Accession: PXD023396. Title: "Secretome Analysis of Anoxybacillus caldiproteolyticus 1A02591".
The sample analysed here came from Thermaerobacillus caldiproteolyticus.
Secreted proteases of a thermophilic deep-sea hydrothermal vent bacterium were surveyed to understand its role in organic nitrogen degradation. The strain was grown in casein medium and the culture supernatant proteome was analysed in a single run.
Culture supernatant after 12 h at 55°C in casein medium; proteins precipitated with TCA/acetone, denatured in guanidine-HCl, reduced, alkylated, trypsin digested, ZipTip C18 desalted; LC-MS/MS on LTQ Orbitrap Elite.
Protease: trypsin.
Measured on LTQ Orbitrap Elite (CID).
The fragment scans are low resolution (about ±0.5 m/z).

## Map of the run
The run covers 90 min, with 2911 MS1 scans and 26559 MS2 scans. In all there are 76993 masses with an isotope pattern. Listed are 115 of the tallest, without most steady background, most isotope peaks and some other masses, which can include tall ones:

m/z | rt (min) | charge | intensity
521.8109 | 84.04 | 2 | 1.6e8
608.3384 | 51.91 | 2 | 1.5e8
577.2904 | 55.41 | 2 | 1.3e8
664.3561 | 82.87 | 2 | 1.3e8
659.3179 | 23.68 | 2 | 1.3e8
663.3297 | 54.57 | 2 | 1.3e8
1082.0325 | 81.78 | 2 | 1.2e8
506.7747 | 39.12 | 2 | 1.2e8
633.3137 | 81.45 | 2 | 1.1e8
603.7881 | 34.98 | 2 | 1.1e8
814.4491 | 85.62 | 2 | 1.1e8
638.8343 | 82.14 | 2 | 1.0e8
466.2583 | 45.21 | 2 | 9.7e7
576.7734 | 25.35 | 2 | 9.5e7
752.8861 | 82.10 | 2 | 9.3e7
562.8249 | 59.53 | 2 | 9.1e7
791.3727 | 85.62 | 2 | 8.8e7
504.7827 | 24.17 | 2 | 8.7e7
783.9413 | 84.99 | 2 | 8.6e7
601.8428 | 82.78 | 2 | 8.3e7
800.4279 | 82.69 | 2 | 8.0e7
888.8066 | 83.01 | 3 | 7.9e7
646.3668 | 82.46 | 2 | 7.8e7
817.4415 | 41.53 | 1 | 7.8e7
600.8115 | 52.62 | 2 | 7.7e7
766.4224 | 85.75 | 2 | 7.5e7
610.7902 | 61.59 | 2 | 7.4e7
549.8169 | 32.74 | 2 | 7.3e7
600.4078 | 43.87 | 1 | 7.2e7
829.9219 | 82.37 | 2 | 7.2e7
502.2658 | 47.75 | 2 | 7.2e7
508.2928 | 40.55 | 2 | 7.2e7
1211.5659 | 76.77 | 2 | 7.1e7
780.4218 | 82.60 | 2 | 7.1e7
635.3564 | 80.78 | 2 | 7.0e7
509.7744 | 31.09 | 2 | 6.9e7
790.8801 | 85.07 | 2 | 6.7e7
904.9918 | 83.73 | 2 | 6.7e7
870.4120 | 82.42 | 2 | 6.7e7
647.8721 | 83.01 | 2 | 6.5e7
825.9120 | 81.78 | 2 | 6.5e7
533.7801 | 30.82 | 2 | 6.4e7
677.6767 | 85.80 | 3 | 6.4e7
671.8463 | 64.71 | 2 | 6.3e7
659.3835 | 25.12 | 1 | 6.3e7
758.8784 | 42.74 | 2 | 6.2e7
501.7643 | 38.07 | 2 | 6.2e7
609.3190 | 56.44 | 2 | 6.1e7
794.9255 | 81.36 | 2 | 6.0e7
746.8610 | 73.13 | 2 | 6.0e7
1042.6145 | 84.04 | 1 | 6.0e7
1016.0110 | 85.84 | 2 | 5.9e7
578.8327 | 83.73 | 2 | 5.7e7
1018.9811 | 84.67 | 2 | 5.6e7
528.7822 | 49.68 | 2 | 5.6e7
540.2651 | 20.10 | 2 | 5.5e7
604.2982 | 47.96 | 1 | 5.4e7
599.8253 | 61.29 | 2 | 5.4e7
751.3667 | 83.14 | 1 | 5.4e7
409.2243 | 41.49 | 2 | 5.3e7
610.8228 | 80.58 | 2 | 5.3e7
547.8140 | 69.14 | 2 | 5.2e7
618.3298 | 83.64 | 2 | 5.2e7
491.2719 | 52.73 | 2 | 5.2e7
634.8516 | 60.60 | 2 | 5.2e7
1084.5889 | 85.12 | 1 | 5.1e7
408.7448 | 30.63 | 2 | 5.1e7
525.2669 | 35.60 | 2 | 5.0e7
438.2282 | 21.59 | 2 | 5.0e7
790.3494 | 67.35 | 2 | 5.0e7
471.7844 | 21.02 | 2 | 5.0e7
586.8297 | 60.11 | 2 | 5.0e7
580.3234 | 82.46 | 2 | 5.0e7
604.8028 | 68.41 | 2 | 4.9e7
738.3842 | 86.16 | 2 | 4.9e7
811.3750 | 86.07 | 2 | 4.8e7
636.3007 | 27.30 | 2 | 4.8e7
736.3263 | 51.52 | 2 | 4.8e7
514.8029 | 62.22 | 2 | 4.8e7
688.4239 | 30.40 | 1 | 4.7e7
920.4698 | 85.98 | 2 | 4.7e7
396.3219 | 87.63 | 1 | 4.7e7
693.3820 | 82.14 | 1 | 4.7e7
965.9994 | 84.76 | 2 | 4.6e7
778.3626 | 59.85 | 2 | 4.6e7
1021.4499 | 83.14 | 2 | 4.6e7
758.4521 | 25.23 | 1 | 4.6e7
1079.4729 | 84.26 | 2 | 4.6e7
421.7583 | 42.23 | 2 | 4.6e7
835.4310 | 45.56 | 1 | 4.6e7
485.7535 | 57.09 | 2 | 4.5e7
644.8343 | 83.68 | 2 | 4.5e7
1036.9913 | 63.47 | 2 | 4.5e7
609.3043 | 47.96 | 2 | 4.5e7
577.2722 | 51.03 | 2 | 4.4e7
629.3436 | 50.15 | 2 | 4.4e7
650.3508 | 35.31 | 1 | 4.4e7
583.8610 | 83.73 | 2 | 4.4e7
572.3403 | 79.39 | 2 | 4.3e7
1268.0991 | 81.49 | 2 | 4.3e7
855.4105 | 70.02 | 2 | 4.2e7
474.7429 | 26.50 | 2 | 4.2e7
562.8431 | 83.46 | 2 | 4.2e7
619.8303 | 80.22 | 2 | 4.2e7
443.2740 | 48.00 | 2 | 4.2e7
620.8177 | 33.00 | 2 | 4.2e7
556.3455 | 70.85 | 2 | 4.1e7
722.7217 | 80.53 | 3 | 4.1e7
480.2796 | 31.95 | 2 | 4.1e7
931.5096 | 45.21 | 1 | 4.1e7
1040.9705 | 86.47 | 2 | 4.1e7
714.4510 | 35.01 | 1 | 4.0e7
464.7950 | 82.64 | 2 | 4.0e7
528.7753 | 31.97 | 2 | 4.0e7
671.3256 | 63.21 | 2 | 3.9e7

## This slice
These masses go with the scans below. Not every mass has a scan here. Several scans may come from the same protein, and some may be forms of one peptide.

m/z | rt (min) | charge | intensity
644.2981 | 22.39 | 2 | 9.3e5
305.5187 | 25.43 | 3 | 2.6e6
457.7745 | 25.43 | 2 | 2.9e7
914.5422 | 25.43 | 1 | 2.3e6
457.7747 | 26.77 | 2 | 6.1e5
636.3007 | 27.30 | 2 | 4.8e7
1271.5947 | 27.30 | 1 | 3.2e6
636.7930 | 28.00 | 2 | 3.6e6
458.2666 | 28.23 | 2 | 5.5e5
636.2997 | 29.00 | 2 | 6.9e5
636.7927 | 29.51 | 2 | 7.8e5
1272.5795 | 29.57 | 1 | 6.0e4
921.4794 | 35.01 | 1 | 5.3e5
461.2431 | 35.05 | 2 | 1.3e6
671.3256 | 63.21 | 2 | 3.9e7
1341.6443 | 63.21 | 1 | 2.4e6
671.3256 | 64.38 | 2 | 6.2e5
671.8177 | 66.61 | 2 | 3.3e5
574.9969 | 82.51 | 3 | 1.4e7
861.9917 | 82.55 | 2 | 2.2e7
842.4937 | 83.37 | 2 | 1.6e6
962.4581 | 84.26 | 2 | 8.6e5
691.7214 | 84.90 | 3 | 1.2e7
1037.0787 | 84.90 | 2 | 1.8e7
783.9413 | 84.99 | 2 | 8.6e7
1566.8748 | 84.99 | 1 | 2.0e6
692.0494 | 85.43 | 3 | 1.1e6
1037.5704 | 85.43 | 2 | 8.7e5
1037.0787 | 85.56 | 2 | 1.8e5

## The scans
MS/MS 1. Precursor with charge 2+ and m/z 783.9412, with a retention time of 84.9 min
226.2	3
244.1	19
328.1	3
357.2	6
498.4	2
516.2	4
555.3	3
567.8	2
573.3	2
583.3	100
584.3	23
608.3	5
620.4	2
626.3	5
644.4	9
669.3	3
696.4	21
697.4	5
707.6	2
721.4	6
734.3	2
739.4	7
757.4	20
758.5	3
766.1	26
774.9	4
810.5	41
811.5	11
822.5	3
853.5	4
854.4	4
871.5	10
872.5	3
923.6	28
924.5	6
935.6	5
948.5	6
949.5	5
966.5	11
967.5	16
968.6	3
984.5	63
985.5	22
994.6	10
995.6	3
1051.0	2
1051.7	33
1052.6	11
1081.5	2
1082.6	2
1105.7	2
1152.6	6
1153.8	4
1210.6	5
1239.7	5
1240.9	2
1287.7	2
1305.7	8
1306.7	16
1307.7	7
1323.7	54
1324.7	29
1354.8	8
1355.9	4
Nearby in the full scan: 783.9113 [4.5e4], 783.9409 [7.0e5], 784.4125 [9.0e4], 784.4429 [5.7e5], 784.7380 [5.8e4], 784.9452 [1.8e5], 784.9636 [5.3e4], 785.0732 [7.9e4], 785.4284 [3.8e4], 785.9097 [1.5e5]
Fragment ions:
226.2	y2-H2O
244.1	y2
328.1	b3
357.2	y3
516.2	b5
555.3	b6-H2O
573.3	b6
583.3	y5
584.3	y5 13C
620.4	y12²⁺
626.3	b7-H2O
644.4	b7
696.4	y6
697.4	y6 13C
739.4	b8-H2O
757.4	b8
758.5	b8 13C
810.5	y7
811.5	y7 13C
853.5	b9-H2O
854.4	b9-NH3
871.5	b9
872.5	b9 13C
923.6	y8
924.5	y8 13C
966.5	b10-H2O
967.5	b10-NH3
968.6	b10-NH3 13C
984.5	b10
985.5	b10 13C
994.6	y9
995.6	y9 13C
1051.7	y10
1052.6	y10 13C
1081.5	b11
1152.6	y11
1153.8	y11 13C
1210.6	b12
1239.7	y12
1305.7	b13-H2O
1306.7	b13-NH3
1307.7	b13-NH3 13C
1323.7	b13
1324.7	b13 13C
1354.8	y13
1355.9	y13 13C
Suggested sequence: VLDSTGALNLPEIPK - confident, 99%

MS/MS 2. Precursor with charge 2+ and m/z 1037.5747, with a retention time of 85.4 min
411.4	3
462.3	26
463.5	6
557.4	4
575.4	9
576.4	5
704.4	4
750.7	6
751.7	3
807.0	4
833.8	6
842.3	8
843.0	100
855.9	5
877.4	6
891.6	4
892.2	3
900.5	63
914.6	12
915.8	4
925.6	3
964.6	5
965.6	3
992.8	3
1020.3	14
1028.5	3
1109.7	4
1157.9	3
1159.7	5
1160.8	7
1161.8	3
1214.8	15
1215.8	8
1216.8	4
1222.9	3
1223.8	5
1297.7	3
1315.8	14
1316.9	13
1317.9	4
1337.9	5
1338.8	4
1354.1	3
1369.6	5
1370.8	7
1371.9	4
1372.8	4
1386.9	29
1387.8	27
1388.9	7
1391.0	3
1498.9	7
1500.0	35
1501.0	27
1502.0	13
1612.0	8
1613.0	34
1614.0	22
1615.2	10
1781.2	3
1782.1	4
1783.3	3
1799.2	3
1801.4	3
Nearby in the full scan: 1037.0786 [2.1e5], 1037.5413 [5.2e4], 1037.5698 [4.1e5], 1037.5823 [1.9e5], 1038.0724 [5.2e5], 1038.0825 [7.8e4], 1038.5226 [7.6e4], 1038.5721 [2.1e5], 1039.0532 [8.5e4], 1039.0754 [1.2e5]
Fragment ions: nothing assigned
Suggested sequence: no reliable match

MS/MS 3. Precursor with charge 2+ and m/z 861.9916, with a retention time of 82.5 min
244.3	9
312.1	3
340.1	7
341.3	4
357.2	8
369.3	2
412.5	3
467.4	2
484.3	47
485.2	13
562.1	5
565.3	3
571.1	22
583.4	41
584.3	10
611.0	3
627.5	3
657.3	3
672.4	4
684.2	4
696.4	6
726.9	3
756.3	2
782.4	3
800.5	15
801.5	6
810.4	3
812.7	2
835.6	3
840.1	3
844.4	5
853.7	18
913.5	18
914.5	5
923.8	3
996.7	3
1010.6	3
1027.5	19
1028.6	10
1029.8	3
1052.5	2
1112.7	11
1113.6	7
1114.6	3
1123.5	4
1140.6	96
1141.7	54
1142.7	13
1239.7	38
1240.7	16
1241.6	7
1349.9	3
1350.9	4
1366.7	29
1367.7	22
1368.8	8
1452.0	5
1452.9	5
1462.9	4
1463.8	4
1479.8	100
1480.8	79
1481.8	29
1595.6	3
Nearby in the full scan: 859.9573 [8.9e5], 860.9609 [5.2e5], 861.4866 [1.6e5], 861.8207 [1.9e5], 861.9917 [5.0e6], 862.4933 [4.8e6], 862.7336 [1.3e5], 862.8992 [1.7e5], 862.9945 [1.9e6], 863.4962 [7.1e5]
Against scan 1, this peptide measures about 156.10 Da heavier. Shared peaks include scan 1's y2, y3, y5, y6, y7 and y12. Moved by the same mass: scan 1's b3 to 484.3 (b4 here), b5 to 672.4 (b6 here), b7 to 800.5 (b8 here), b8 to 913.5 (b9 here), b9 to 1027.5 (b10 here).
Fragment ions:
244.3	y2
357.2	y3
369.3	b3
467.4	b4-NH3
484.3	b4
485.2	b4 13C
565.3	y5-H2O
571.1	b11²⁺
583.4	y5
584.3	y5 13C
672.4	b6
696.4	y6
782.4	b8-H2O
800.5	b8
801.5	b8 13C
810.4	y7
913.5	b9
914.5	b9 13C
1010.6	b10-NH3
1027.5	b10
1028.6	b10 13C
1112.7	a11
1123.5	b11-NH3
1140.6	b11
1141.7	b11 13C
1239.7	y12
1240.7	y12 13C
1366.7	b13
1367.7	b13 13C
1462.9	b14-NH3
1463.8	b14-NH3 13C
1479.8	b14
1480.8	b14 13C
Suggested sequence: RVLDSTGALNLPEIPK - confident, 99%

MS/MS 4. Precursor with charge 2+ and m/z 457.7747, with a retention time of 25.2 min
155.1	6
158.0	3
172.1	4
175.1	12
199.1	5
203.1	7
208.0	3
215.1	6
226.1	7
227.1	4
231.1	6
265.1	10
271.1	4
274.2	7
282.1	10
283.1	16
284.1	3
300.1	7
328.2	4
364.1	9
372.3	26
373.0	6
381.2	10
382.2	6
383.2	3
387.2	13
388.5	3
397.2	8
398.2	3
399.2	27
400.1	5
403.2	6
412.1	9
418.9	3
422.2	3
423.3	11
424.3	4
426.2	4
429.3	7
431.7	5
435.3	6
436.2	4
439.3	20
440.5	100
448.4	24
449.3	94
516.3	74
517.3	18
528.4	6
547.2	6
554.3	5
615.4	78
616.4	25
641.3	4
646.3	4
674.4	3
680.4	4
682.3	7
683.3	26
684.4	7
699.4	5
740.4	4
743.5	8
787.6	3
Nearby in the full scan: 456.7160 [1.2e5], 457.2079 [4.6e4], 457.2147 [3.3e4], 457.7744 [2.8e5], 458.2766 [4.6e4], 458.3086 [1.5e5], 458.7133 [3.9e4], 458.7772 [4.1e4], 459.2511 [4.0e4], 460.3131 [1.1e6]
Fragment ions:
155.1	b2-NH3
172.1	b2
175.1	y1
274.2	y2
282.1	b3-H2O
283.1	b3-NH3
300.1	b3
372.3	y6²⁺
381.2	b4-H2O
387.2	y3
399.2	b4
400.1	b4 13C
516.3	y4
517.3	y4 13C
528.4	b5
615.4	y5
616.4	y5 13C
641.3	b6
740.4	b7
743.5	y6
Suggested sequence: GNKVEIVR - confident, 99%

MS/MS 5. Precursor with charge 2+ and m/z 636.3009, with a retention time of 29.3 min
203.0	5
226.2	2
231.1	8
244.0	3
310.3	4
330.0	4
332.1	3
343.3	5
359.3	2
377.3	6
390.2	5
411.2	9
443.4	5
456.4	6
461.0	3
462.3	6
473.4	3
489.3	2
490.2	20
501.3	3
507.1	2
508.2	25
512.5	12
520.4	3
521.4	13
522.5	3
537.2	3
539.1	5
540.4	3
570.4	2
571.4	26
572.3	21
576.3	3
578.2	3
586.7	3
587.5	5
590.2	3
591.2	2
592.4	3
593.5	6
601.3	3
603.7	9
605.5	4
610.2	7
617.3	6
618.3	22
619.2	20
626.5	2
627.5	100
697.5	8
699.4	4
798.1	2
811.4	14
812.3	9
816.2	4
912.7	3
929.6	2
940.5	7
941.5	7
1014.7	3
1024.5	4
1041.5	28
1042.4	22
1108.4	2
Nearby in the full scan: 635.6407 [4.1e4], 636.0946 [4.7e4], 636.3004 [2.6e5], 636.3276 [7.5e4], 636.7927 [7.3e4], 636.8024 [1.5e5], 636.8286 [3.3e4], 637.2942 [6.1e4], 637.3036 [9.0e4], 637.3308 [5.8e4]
Fragment ions:
203.0	a2
231.1	b2
310.3	y2
332.1	b3
411.2	y3
512.5	y9-H2O²⁺
521.4	y9²⁺
539.1	y4
592.4	y5-H2O
610.2	y5
627.5	precursor-H2O²⁺
697.5	y6
811.4	y7
812.3	y7 13C
940.5	y8
1024.5	y9-NH3
1041.5	y9
1042.4	y9 13C
1108.4	b10-NH3
Suggested sequence: VMTENSAQTYK - confident, 99%

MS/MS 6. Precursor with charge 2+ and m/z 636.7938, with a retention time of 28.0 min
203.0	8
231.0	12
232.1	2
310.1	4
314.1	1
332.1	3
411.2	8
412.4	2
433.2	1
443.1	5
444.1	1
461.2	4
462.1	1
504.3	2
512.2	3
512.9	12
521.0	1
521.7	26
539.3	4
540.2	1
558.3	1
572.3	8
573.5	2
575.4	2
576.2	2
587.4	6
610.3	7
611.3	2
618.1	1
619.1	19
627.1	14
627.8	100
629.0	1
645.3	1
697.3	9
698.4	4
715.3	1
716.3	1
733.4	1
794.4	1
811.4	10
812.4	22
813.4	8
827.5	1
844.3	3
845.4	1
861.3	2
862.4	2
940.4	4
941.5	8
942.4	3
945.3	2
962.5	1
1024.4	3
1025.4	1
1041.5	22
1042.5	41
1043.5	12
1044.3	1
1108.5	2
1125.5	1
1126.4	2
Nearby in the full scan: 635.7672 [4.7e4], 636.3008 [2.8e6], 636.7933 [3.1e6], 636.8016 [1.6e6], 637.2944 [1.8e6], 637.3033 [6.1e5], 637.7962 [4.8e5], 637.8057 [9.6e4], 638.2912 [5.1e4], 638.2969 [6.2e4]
Against scan 5, the neutral mass is about 0.99 Da heavier. Shared peaks include scan 5's b2, b3, y2, y3, y4, y5, y6 and y9²⁺.
Fragment ions:
203.0	a2
231.0	b2
310.1	y2
332.1	b3
411.2	y3
412.4	y3 13C
443.1	b4-H2O
444.1	b4-H2O 13C
461.2	b4
462.1	b4 13C
512.9	y9-H2O²⁺
521.7	y9²⁺
539.3	y4
540.2	y4 13C
576.2	b5
587.4	y10²⁺
610.3	y5
611.3	y5 13C
627.8	precursor-H2O²⁺
697.3	y6
698.4	y6 13C
812.4	y7
813.4	y7 13C
844.3	b8-H2O
862.4	b8
941.5	y8
942.4	y8 13C
1024.4	y9-H2O
1042.5	y9
1043.5	y9 13C
1126.4	b10
Suggested sequence: VMTEN(+0.98)SAQTYK - likely, 80% or VMTENSAQ(+0.98)TYK - unlikely, 15%

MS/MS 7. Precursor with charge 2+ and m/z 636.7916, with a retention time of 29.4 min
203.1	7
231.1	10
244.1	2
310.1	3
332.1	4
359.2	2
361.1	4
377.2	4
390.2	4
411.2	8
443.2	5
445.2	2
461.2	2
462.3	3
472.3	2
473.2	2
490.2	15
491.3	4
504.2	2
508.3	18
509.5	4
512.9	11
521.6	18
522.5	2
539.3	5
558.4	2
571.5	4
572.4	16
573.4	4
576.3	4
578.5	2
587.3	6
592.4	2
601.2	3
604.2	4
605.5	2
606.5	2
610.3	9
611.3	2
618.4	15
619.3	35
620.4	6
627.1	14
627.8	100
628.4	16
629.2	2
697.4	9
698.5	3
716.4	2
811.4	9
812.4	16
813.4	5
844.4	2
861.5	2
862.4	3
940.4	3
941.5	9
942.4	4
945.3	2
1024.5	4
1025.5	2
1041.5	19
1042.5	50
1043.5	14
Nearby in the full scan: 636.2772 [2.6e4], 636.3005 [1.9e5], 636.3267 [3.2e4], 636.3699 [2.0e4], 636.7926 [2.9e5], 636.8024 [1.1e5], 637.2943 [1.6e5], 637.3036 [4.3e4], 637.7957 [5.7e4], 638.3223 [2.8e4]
Relative to scan 5, this peptide measures about 0.98 Da heavier. The peaks in common include scan 5's b2, b3, y2, y3, y4, y5, y6 and y9²⁺.
Fragment ions:
203.1	a2
231.1	b2
310.1	y2
332.1	b3
411.2	y3
443.2	b4-H2O
461.2	b4
512.9	y9-H2O²⁺
521.6	y9²⁺
539.3	y4
558.4	b5-H2O
576.3	b5
587.3	y10²⁺
592.4	y5-H2O
610.3	y5
611.3	y5 13C
627.8	precursor-H2O²⁺
697.4	y6
698.5	y6 13C
716.4	b7-H2O
812.4	y7
813.4	y7 13C
844.4	b8-H2O
862.4	b8
941.5	y8
942.4	y8 13C
945.3	b9-H2O
1024.5	y9-H2O
1042.5	y9
1043.5	y9 13C
Suggested sequence: VMTEN(+0.98)SAQTYK - confident, 99%

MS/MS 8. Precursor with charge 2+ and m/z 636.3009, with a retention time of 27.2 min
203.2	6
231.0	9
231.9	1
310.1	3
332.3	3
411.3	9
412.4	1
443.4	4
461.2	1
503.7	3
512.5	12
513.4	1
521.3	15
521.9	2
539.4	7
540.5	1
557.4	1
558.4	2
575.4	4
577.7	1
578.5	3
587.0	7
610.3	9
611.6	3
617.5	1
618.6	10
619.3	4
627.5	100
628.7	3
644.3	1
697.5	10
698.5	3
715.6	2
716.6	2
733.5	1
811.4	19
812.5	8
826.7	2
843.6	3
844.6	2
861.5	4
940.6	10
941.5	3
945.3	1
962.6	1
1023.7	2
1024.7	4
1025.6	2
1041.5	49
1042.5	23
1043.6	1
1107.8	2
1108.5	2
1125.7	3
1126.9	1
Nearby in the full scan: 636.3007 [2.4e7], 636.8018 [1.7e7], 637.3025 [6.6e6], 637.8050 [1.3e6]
Same precursor as scan 5, but 2 min earlier. Recurring here: scan 5's y2, y3, y4, y5, y6, y7, y8 and y9.
Fragment ions:
203.2	a2
231.0	b2
310.1	y2
332.3	b3
411.3	y3
412.4	y3 13C
443.4	b4-H2O
512.5	y9-H2O²⁺
521.3	y4-H2O or y9²⁺
539.4	y4
540.5	y4 13C
575.4	b5
587.0	y10²⁺
610.3	y5
627.5	precursor-H2O²⁺
697.5	y6
698.5	y6 13C
811.4	y7
812.5	y7 13C
843.6	b8-H2O
844.6	b8-H2O 13C
861.5	b8
940.6	y8
941.5	y8 13C
1023.7	y9-H2O
1041.5	y9
1042.5	y9 13C
1125.7	b10
1126.9	b10 13C
Suggested sequence: VMTENSAQTYK - confident, 99%

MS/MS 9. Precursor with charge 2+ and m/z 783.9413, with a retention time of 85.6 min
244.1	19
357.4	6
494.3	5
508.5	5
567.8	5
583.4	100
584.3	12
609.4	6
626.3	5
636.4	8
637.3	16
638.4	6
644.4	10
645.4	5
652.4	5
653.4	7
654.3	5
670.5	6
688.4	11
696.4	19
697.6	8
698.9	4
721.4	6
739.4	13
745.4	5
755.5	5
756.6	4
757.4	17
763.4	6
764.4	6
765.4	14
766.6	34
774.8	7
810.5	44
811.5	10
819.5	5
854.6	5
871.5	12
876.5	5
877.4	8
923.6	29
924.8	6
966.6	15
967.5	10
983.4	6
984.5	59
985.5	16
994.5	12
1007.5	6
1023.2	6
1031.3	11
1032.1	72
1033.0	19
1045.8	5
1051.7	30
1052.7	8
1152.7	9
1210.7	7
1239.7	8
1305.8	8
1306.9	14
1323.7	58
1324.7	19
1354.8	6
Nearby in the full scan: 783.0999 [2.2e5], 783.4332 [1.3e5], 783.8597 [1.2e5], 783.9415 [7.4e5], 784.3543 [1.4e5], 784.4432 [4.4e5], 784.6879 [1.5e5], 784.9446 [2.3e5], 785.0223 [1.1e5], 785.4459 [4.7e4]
Same precursor as scan 1. The peaks in common include that scan's y6, y7, y8, y9, y10, y11, y12 and y13.
Fragment ions:
244.1	y2
357.4	y3
583.4	y5
584.3	y5 13C
626.3	b7-H2O
644.4	b7
645.4	b7 13C
696.4	y6
697.6	y6 13C
739.4	b8-H2O
757.4	b8
810.5	y7
811.5	y7 13C
871.5	b9
923.6	y8
966.6	b10-H2O
984.5	b10
985.5	b10 13C
994.5	y9
1051.7	y10
1052.7	y10 13C
1152.7	y11
1210.7	b12
1239.7	y12
1305.8	b13-H2O
1323.7	b13
1324.7	b13 13C
1354.8	y13
Suggested sequence: VLDSTGALNLPEIPK - confident, 99%

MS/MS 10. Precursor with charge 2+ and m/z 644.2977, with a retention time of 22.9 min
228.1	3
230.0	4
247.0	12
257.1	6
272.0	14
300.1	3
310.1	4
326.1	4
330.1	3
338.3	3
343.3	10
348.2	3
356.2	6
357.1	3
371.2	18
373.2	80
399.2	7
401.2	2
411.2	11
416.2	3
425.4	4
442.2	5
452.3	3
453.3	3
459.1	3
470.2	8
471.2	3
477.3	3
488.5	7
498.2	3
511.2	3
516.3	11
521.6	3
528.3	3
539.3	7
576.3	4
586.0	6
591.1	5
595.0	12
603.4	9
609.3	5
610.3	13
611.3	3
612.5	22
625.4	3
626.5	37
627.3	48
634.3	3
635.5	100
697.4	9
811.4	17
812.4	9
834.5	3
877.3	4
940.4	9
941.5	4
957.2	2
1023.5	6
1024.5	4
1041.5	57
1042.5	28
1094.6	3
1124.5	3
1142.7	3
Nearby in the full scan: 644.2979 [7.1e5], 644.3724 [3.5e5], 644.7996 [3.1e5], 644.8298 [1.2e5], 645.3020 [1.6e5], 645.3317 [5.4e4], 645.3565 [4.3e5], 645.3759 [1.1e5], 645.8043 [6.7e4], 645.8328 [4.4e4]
Against scan 5, the neutral mass is about 15.99 Da heavier. Shared peaks include that scan's y2, y3, y4, y5, y6, y7, y8 and y9. Moved by the same mass: that scan's b2 to 247.0, b3 to 348.2.
Fragment ions:
247.0	b2
310.1	y2
330.1	b3-H2O
348.2	b3
411.2	y3
459.1	b4-H2O
477.3	b4
539.3	y4
591.1	b5
595.0	y10²⁺
610.3	y5
611.3	y5 13C
635.5	precursor-H2O²⁺
697.4	y6
811.4	y7
812.4	y7 13C
877.3	b8
940.4	y8
941.5	y8 13C
1023.5	y9-H2O
1041.5	y9
1042.5	y9 13C
1124.5	b10-NH3
Suggested sequence: VM(+15.99)TENSAQTYK - confident, 99%

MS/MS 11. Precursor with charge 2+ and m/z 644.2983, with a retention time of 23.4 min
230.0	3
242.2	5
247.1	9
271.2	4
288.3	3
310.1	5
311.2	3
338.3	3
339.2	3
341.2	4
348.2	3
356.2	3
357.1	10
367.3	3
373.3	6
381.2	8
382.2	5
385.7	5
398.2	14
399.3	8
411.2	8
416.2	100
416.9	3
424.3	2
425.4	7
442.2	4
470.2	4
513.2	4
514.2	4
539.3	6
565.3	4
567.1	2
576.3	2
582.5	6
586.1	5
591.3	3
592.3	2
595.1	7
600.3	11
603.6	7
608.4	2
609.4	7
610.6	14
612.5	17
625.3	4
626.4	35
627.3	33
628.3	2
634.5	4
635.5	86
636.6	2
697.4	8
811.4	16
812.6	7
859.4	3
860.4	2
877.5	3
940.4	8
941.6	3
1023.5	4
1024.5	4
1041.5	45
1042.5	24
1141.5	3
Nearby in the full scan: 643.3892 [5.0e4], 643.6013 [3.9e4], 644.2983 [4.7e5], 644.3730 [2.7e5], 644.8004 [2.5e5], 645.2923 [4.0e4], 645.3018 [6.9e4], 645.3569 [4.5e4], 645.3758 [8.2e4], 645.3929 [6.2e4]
Same precursor as scan 10. Shared peaks include scan 10's b8, y2, y3, y4, y6, y7, y8 and y9.
Fragment ions:
247.1	b2
310.1	y2
348.2	b3
411.2	y3
539.3	y4
591.3	b5
635.5	precursor-H2O²⁺
697.4	y6
811.4	y7
812.6	y7 13C
859.4	b8-H2O
877.5	b8
940.4	y8
941.6	y8 13C
1023.5	y9-H2O
1024.5	y9-NH3
1041.5	y9
1042.5	y9 13C
1141.5	b10
Suggested sequence: VM(+15.99)TENSAQTYK - confident, 99%

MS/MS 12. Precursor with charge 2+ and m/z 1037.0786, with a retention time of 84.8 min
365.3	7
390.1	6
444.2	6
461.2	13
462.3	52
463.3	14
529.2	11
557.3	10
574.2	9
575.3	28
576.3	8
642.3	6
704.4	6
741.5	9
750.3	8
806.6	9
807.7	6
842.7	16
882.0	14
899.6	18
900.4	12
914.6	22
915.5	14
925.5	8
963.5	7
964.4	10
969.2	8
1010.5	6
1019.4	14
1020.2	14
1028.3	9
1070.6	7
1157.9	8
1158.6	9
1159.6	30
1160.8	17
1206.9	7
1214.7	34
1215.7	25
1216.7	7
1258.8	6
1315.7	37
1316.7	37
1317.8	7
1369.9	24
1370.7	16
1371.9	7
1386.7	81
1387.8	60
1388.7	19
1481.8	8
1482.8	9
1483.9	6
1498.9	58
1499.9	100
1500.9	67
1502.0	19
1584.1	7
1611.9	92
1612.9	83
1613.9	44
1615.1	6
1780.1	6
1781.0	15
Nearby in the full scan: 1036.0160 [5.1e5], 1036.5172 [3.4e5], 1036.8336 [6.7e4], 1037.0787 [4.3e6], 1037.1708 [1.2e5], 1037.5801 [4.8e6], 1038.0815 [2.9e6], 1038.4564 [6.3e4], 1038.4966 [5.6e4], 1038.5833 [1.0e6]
Fragment ions:
365.3	y3
390.1	b3
461.2	b4
462.3	y4
463.3	y4 13C
557.3	b5-NH3 or y5-H2O
574.2	b5
575.3	y5
576.3	y5 13C
704.4	y6
750.3	y14²⁺ or b14²⁺
806.6	b15²⁺
842.7	y16²⁺
899.6	y17²⁺ or b9-NH3
914.6	y8
915.5	y8 13C
963.5	y18²⁺
1028.3	precursor-H2O²⁺
1070.6	y9
1157.9	y10
1159.6	b11
1160.8	b11 13C
1214.7	y11
1215.7	y11 13C
1315.7	y12
1316.7	y12 13C
1386.7	y13
1387.8	y13 13C
1482.8	y14-NH3
1483.9	y14-NH3 13C
1498.9	b14
1499.9	y14
1500.9	y14 13C
1611.9	b15
1612.9	y15
1613.9	y15 13C
1781.0	y17-NH3
Suggested sequence: FQNAIIATGSRPIELPAFK - confident, 99%

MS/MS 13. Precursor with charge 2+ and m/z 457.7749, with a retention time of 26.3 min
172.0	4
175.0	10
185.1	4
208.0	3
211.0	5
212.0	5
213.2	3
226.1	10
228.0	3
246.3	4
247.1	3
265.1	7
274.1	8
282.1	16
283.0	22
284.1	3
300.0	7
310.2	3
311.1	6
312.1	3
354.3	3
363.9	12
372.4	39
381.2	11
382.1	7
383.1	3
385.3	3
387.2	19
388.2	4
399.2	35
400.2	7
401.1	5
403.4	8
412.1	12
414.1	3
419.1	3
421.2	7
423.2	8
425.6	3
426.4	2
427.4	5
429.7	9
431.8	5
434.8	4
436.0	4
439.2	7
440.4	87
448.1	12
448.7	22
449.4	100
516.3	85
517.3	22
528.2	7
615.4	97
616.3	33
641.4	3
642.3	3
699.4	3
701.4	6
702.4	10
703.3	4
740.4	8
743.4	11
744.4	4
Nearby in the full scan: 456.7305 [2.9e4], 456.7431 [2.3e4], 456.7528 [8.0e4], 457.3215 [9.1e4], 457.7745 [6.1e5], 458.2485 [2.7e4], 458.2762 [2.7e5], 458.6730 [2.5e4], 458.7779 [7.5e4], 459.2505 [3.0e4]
The same precursor as scan 4. The peaks in common include scan 4's b7, y1, y2, y3, y4, y5, y6 and y6²⁺.
Fragment ions:
172.0	b2
175.0	y1
274.1	y2
282.1	b3-H2O
283.0	b3-NH3
372.4	y6²⁺
381.2	b4-H2O
387.2	y3
388.2	y3 13C
399.2	b4
400.2	b4 13C
429.7	y7²⁺
448.7	precursor-H2O²⁺
516.3	y4
517.3	y4 13C
528.2	b5
615.4	y5
616.3	y5 13C
641.4	b6
740.4	b7
743.4	y6
744.4	y6 13C
Suggested sequence: GNKVEIVR - confident, 99%

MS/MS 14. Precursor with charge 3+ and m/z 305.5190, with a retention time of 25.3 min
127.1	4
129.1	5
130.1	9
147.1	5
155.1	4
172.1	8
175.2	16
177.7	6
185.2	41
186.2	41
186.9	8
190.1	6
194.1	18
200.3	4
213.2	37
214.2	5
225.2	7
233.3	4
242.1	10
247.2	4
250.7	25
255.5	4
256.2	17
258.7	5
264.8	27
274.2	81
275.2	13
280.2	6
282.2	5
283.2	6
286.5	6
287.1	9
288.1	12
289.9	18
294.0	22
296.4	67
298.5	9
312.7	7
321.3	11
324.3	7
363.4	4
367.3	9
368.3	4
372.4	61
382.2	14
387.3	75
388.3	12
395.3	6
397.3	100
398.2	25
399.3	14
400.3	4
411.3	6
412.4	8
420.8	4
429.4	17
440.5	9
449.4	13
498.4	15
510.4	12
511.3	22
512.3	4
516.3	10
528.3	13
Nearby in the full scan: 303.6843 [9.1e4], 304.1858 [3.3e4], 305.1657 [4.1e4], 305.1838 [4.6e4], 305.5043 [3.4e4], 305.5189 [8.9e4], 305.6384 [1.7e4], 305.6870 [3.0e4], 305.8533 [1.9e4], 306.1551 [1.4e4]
The same neutral mass as scan 13, at another charge. The peaks in common include that scan's b2, b5, y1, y2, y3, y4, y6²⁺ and y7²⁺.
Fragment ions:
155.1	b2-NH3
172.1	b2
175.2	y1
194.1	y3²⁺
258.7	y4²⁺
264.8	b5²⁺
274.2	y2
282.2	b3-H2O
283.2	b3-NH3
321.3	b6²⁺
372.4	y6²⁺
387.3	y3
388.3	y3 13C
429.4	y7²⁺
516.3	y4
528.3	b5
Suggested sequence: GNKVEIVR - confident, 99%

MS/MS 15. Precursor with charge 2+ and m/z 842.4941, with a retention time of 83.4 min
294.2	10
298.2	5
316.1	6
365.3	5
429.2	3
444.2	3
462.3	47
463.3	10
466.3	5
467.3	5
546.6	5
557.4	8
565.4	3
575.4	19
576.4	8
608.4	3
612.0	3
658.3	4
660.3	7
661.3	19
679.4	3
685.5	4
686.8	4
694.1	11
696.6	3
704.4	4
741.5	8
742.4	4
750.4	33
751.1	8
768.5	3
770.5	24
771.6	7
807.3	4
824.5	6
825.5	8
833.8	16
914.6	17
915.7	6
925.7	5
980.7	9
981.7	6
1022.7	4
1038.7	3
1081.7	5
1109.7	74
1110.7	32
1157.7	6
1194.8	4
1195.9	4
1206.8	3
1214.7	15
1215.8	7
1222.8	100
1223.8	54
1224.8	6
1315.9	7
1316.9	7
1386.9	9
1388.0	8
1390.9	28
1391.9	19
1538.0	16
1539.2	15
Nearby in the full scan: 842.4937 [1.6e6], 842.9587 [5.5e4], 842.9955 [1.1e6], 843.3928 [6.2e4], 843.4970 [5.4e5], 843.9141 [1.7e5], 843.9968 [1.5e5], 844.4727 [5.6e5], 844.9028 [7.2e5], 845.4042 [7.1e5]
Compared with scan 12, this peptide measures about 389.17 Da lighter. Shared peaks include scan 12's y4, y5, y6, y8, y10, y11, y12 and y13. Shifted by that mass, divided by the ion's charge: scan 12's b11 to 770.5 (b8 here), b14 to 1109.7 (b11 here), b15 to 1222.8 (b12 here), b15²⁺ to 612.0 (b12²⁺ here).
Fragment ions:
294.2	y2
298.2	b3
365.3	y3
462.3	y4
463.3	y4 13C
557.4	y5-H2O
575.4	y5
576.4	y5 13C
612.0	b12²⁺
694.1	y13²⁺
704.4	y6
750.4	y14²⁺
770.5	b8
771.6	b8 13C
833.8	precursor-H2O²⁺
914.6	y8
915.7	y8 13C
980.7	b10
981.7	b10 13C
1081.7	a11
1109.7	b11
1110.7	b11 13C
1157.7	y10
1194.8	a12
1214.7	y11
1215.8	y11 13C
1222.8	b12
1223.8	b12 13C
1315.9	y12
1316.9	y12 13C
1386.9	y13
1388.0	y13 13C
1390.9	b14
1391.9	b14 13C
1538.0	b15
1539.2	b15 13C
Suggested sequence: AIIATGSRPIELPAFK - confident, 99%

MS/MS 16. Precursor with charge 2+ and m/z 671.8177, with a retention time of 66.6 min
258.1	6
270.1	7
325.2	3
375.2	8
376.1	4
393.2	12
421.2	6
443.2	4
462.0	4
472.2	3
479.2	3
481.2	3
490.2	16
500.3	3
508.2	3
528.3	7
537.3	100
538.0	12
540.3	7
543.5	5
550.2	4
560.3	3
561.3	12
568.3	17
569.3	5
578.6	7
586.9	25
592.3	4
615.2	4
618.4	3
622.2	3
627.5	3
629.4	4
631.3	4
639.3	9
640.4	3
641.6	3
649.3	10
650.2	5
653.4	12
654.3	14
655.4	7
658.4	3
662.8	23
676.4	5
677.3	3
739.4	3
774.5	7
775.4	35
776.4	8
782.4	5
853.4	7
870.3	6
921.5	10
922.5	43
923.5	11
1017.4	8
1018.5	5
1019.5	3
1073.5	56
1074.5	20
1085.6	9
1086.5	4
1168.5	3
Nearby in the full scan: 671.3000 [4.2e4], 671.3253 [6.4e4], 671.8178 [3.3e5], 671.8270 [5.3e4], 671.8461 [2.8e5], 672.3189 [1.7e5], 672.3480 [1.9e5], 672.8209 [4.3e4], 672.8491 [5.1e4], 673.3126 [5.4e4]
Fragment ions:
258.1	b3
375.2	y3
393.2	a4
421.2	b4
472.2	y4-H2O
490.2	y4
540.3	a5
550.2	b5-H2O
561.3	y5
568.3	b5
569.3	b5 13C
639.3	a6
649.3	b6-H2O
650.2	b6-H2O 13C
658.4	y6-H2O
662.8	precursor-H2O²⁺
676.4	y6
775.4	y7
776.4	y7 13C
782.4	b7
853.4	b8
922.5	y8
923.5	y8 13C
1085.6	y9
1086.5	y9 13C
1168.5	b11
Suggested sequence: GEAYFVDAN(+0.98)TVR - probable, 95%

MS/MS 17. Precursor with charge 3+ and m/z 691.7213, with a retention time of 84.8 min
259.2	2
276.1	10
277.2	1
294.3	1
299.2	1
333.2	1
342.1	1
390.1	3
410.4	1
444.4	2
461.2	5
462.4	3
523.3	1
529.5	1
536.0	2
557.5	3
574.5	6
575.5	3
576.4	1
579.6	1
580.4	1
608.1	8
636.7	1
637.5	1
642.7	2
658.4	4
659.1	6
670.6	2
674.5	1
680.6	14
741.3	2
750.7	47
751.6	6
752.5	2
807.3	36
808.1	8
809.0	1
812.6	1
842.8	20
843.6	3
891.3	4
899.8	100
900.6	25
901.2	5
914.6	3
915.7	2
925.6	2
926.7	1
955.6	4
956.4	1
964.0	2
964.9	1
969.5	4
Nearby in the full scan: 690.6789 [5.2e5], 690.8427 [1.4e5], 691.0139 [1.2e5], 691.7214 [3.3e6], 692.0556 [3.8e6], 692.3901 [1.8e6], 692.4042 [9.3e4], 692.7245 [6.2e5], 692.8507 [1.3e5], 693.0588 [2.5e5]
The same neutral mass as scan 12, at another charge and at about the same time. The peaks in common include scan 12's b3, b4, b5, y8 and y16²⁺.
Fragment ions:
276.1	b2
390.1	b3
461.2	b4
536.0	y9²⁺
574.5	b5
608.1	y11²⁺
658.4	y12²⁺
750.7	y14²⁺
807.3	y15²⁺
842.8	y16²⁺
899.8	y17²⁺
914.6	y8
915.7	y8 13C
Suggested sequence: FQNAIIATGSRPIELPAFK - confident, 99%

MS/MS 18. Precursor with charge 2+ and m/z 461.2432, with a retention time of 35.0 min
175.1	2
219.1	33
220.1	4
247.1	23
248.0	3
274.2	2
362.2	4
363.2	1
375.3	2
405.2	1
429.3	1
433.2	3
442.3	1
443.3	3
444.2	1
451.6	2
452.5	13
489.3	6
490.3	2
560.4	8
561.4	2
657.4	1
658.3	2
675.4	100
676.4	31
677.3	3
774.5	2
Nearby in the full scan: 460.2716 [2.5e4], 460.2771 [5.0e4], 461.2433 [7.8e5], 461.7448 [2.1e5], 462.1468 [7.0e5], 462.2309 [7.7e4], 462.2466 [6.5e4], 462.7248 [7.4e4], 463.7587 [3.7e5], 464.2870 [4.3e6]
Fragment ions:
175.1	y1
219.1	a2
247.1	b2
274.2	y2
362.2	b3
363.2	b3 13C
375.3	y3
433.2	b4
452.5	precursor-H2O²⁺
489.3	y4
490.3	y4 13C
560.4	y5
561.4	y5 13C
657.4	y6-H2O
658.3	y6-NH3
675.4	y6
676.4	y6 13C
774.5	y7
Suggested sequence: FVDANTVR - confident, 99%

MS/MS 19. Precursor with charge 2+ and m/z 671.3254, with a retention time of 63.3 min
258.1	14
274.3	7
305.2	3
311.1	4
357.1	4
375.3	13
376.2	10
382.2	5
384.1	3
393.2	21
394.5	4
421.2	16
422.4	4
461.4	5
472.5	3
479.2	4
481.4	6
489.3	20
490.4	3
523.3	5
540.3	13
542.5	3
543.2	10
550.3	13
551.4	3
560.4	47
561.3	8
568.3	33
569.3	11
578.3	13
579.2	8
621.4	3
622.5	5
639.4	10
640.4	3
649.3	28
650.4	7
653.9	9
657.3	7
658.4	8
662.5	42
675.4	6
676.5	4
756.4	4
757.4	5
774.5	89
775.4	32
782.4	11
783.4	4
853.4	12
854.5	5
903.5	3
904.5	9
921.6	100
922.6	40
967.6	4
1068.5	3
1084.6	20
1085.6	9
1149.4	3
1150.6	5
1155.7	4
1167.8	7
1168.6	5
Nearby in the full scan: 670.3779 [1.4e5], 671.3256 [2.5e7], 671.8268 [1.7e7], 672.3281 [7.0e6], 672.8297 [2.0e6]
Compared with scan 16, this peptide measures about 0.98 Da lighter. Recurring here: that scan's b3, b4, b5, b7, b8 and y3.
Fragment ions:
258.1	b3
274.3	y2
375.3	y3
393.2	a4
421.2	b4
422.4	b4 13C
461.4	y8²⁺
489.3	y4
490.4	y4 13C
540.3	a5
550.3	b5-H2O
551.4	b5-H2O 13C
560.4	y5
561.3	y5 13C
568.3	b5
569.3	b5 13C
578.3	y10²⁺
639.4	a6
649.3	b6-H2O
650.4	b6-H2O 13C
657.3	y6-H2O
658.4	y6-NH3
662.5	precursor-H2O²⁺
675.4	y6
676.5	y6 13C
756.4	y7-H2O
757.4	y7-NH3
774.5	y7
775.4	y7 13C
782.4	b7
783.4	b7 13C
853.4	b8
854.5	b8 13C
903.5	y8-H2O
904.5	y8-NH3
921.6	y8
922.6	y8 13C
1068.5	b10
1084.6	y9
1085.6	y9 13C
1150.6	b11-NH3
1155.7	y10
Suggested sequence: GEAYFVDANTVR - confident, 99%

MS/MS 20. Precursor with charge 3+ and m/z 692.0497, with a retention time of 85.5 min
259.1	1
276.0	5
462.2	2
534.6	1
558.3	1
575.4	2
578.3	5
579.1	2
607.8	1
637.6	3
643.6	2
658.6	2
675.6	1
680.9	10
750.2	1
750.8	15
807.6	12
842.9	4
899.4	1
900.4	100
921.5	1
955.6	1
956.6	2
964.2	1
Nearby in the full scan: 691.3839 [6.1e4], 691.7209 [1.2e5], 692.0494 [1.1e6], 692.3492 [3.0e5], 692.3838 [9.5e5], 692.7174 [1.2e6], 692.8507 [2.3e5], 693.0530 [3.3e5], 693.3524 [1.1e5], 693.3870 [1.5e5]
Fragment ions: nothing assigned
Suggested sequence: none found

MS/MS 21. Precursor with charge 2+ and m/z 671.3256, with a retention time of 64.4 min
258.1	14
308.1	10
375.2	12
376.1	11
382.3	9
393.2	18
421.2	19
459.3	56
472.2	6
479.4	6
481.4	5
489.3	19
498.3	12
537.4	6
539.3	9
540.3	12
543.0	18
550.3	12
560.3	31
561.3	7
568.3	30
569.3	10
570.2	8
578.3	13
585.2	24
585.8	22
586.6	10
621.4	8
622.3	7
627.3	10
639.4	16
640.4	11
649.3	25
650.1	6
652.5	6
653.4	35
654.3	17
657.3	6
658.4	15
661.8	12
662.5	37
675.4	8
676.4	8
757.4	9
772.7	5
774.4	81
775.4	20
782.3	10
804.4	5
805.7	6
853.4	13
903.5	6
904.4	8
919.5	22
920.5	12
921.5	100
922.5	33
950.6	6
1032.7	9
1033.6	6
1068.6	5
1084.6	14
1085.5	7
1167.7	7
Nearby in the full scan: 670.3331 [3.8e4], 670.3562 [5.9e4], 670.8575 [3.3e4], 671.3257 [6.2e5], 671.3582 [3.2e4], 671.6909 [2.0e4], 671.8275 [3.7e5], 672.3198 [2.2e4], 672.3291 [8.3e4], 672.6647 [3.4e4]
Same precursor as scan 19. The peaks in common include that scan's y3, y4, y5, y6, y7, y8, y9 and y10²⁺.
Fragment ions:
258.1	b3
375.2	y3
393.2	a4
421.2	b4
472.2	y4-NH3
489.3	y4
540.3	a5
543.0	y9²⁺
550.3	b5-H2O
560.3	y5
561.3	y5 13C
568.3	b5
569.3	b5 13C
578.3	y10²⁺
649.3	b6-H2O
650.1	b6-H2O 13C
657.3	y6-H2O
658.4	y6-NH3
662.5	precursor-H2O²⁺
675.4	y6
757.4	y7-NH3
774.4	y7
775.4	y7 13C
782.3	b7
853.4	b8
903.5	y8-H2O
904.4	y8-NH3
921.5	y8
922.5	y8 13C
1068.6	b10
1084.6	y9
1085.5	y9 13C
1167.7	b11
Suggested sequence: GEAYFVDANTVR - confident, 99%

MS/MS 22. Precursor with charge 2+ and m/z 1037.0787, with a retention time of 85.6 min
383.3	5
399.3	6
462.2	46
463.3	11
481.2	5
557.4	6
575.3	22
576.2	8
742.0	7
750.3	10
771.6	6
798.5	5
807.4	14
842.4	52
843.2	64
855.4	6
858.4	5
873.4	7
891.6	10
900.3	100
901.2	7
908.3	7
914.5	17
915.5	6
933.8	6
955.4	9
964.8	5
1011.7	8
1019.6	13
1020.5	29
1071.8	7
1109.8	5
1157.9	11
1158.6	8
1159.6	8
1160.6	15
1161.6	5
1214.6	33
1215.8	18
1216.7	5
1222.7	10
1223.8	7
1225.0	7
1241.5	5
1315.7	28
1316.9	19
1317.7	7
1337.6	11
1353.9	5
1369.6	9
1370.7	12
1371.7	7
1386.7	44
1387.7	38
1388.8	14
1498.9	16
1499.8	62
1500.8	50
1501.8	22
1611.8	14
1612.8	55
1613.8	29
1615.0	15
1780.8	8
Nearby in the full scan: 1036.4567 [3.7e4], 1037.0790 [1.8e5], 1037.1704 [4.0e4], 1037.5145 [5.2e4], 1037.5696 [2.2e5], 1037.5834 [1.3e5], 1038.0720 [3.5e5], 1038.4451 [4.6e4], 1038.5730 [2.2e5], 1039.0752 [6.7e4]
The same precursor as scan 12. Shared peaks include scan 12's y4, y5, y8, y11, y12, y13, y14 and y15.
Fragment ions:
462.2	y4
463.3	y4 13C
575.3	y5
576.2	y5 13C
750.3	y14²⁺ or b14²⁺
807.4	y15²⁺
842.4	b8-NH3 or y16²⁺
914.5	y8
915.5	y8 13C
1159.6	b11
1214.6	y11
1215.8	y11 13C
1315.7	y12
1316.9	y12 13C
1369.6	b13
1386.7	y13
1387.7	y13 13C
1498.9	b14
1499.8	y14
1500.8	y14 13C
1611.8	b15
1612.8	y15
1613.8	y15 13C
1780.8	y17-NH3
Suggested sequence: FQNAIIATGSRPIELPAFK - confident, 99%

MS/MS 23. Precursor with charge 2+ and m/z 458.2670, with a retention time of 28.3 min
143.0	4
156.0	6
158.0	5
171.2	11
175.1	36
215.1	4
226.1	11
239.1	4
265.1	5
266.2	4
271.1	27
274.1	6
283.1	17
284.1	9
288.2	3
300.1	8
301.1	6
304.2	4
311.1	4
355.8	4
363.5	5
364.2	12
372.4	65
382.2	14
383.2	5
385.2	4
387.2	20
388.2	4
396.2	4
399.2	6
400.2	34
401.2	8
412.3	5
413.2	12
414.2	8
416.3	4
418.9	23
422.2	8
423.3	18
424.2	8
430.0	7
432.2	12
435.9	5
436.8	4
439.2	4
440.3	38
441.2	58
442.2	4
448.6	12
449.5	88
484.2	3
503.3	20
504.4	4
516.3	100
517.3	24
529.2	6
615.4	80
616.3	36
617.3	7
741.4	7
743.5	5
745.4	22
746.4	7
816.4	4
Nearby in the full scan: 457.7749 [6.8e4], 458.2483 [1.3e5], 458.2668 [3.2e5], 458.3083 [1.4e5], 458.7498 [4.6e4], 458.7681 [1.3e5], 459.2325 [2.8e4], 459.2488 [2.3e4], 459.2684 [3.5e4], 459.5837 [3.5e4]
Against scan 13, the neutral mass is about 0.98 Da heavier. Shared peaks include scan 13's y1, y2, y3, y4, y5, y6 and y6²⁺.
Fragment ions:
156.0	b2-NH3
175.1	y1
274.1	y2
283.1	b3-H2O
301.1	b3
372.4	y6²⁺
382.2	b4-H2O
387.2	y3
388.2	y3 13C
400.2	b4
401.2	b4 13C
449.5	precursor-H2O²⁺
516.3	y4
517.3	y4 13C
529.2	b5
615.4	y5
616.3	y5 13C
741.4	b7
743.5	y6
Suggested sequence: GN(+0.98)KVEIVR - confident, 98%

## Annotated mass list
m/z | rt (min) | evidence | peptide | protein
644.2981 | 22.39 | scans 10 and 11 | VM(+15.99)TENSAQTYK | Dihydrolipoyl dehydrogenase (A0A7W0BXL3)
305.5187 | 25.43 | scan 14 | GNKVEIVR | Dihydrolipoyl dehydrogenase (A0A7W0BXL3)
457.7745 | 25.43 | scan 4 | GNKVEIVR | Dihydrolipoyl dehydrogenase (A0A7W0BXL3)
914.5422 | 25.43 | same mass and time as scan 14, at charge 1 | GNKVEIVR | Dihydrolipoyl dehydrogenase (A0A7W0BXL3)
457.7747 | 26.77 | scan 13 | GNKVEIVR | Dihydrolipoyl dehydrogenase (A0A7W0BXL3)
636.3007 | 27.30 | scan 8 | VMTENSAQTYK | Dihydrolipoyl dehydrogenase (A0A7W0BXL3)
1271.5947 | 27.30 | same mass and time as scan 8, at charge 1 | VMTENSAQTYK | Dihydrolipoyl dehydrogenase (A0A7W0BXL3)
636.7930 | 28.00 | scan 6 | VMTEN(+0.98)SAQTYK (site uncertain) | Dihydrolipoyl dehydrogenase (A0A7W0BXL3)
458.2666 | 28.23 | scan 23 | GN(+0.98)KVEIVR | Dihydrolipoyl dehydrogenase (A0A7W0BXL3)
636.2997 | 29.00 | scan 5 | VMTENSAQTYK | Dihydrolipoyl dehydrogenase (A0A7W0BXL3)
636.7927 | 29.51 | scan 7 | VMTEN(+0.98)SAQTYK | Dihydrolipoyl dehydrogenase (A0A7W0BXL3)
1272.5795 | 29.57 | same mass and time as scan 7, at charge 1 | VMTEN(+0.98)SAQTYK | Dihydrolipoyl dehydrogenase (A0A7W0BXL3)
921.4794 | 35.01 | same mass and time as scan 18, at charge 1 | FVDANTVR | Dihydrolipoyl dehydrogenase (A0A7W0BXL3)
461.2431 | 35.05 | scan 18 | FVDANTVR | Dihydrolipoyl dehydrogenase (A0A7W0BXL3)
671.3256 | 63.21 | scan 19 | GEAYFVDANTVR | Dihydrolipoyl dehydrogenase (A0A7W0BXL3)
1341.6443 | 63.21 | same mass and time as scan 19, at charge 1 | GEAYFVDANTVR | Dihydrolipoyl dehydrogenase (A0A7W0BXL3)
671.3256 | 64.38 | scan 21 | GEAYFVDANTVR | Dihydrolipoyl dehydrogenase (A0A7W0BXL3)
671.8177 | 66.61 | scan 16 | GEAYFVDAN(+0.98)TVR | Dihydrolipoyl dehydrogenase (A0A7W0BXL3)
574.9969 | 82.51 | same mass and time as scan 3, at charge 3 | RVLDSTGALNLPEIPK | Dihydrolipoyl dehydrogenase (A0A7W0BXL3)
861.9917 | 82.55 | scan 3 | RVLDSTGALNLPEIPK | Dihydrolipoyl dehydrogenase (A0A7W0BXL3)
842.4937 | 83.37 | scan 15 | AIIATGSRPIELPAFK | Dihydrolipoyl dehydrogenase (A0A7W0BXL3)
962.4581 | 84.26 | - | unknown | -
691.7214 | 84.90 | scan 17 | FQNAIIATGSRPIELPAFK | Dihydrolipoyl dehydrogenase (A0A7W0BXL3)
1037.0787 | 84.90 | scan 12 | FQNAIIATGSRPIELPAFK | Dihydrolipoyl dehydrogenase (A0A7W0BXL3)
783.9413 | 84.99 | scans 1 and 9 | VLDSTGALNLPEIPK | Dihydrolipoyl dehydrogenase (A0A7W0BXL3)
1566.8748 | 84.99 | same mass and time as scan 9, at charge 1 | VLDSTGALNLPEIPK | Dihydrolipoyl dehydrogenase (A0A7W0BXL3)
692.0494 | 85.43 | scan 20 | unknown | -
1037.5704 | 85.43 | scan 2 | unknown | -
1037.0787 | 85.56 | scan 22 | FQNAIIATGSRPIELPAFK | Dihydrolipoyl dehydrogenase (A0A7W0BXL3)

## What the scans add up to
- Scans 1, 3, 4, 5, 6, 7, 8, 9, 10, 11, 12, 13, 14, 15, 16, 17, 18, 19, 21, 22 and 23: 8 peptides of Dihydrolipoyl dehydrogenase (HNR31_000918, A0A7W0BXL3, Thermaerobacillus caldiproteolyticus). These scans cover residues 109-158 and 162-177 of its 469 residues.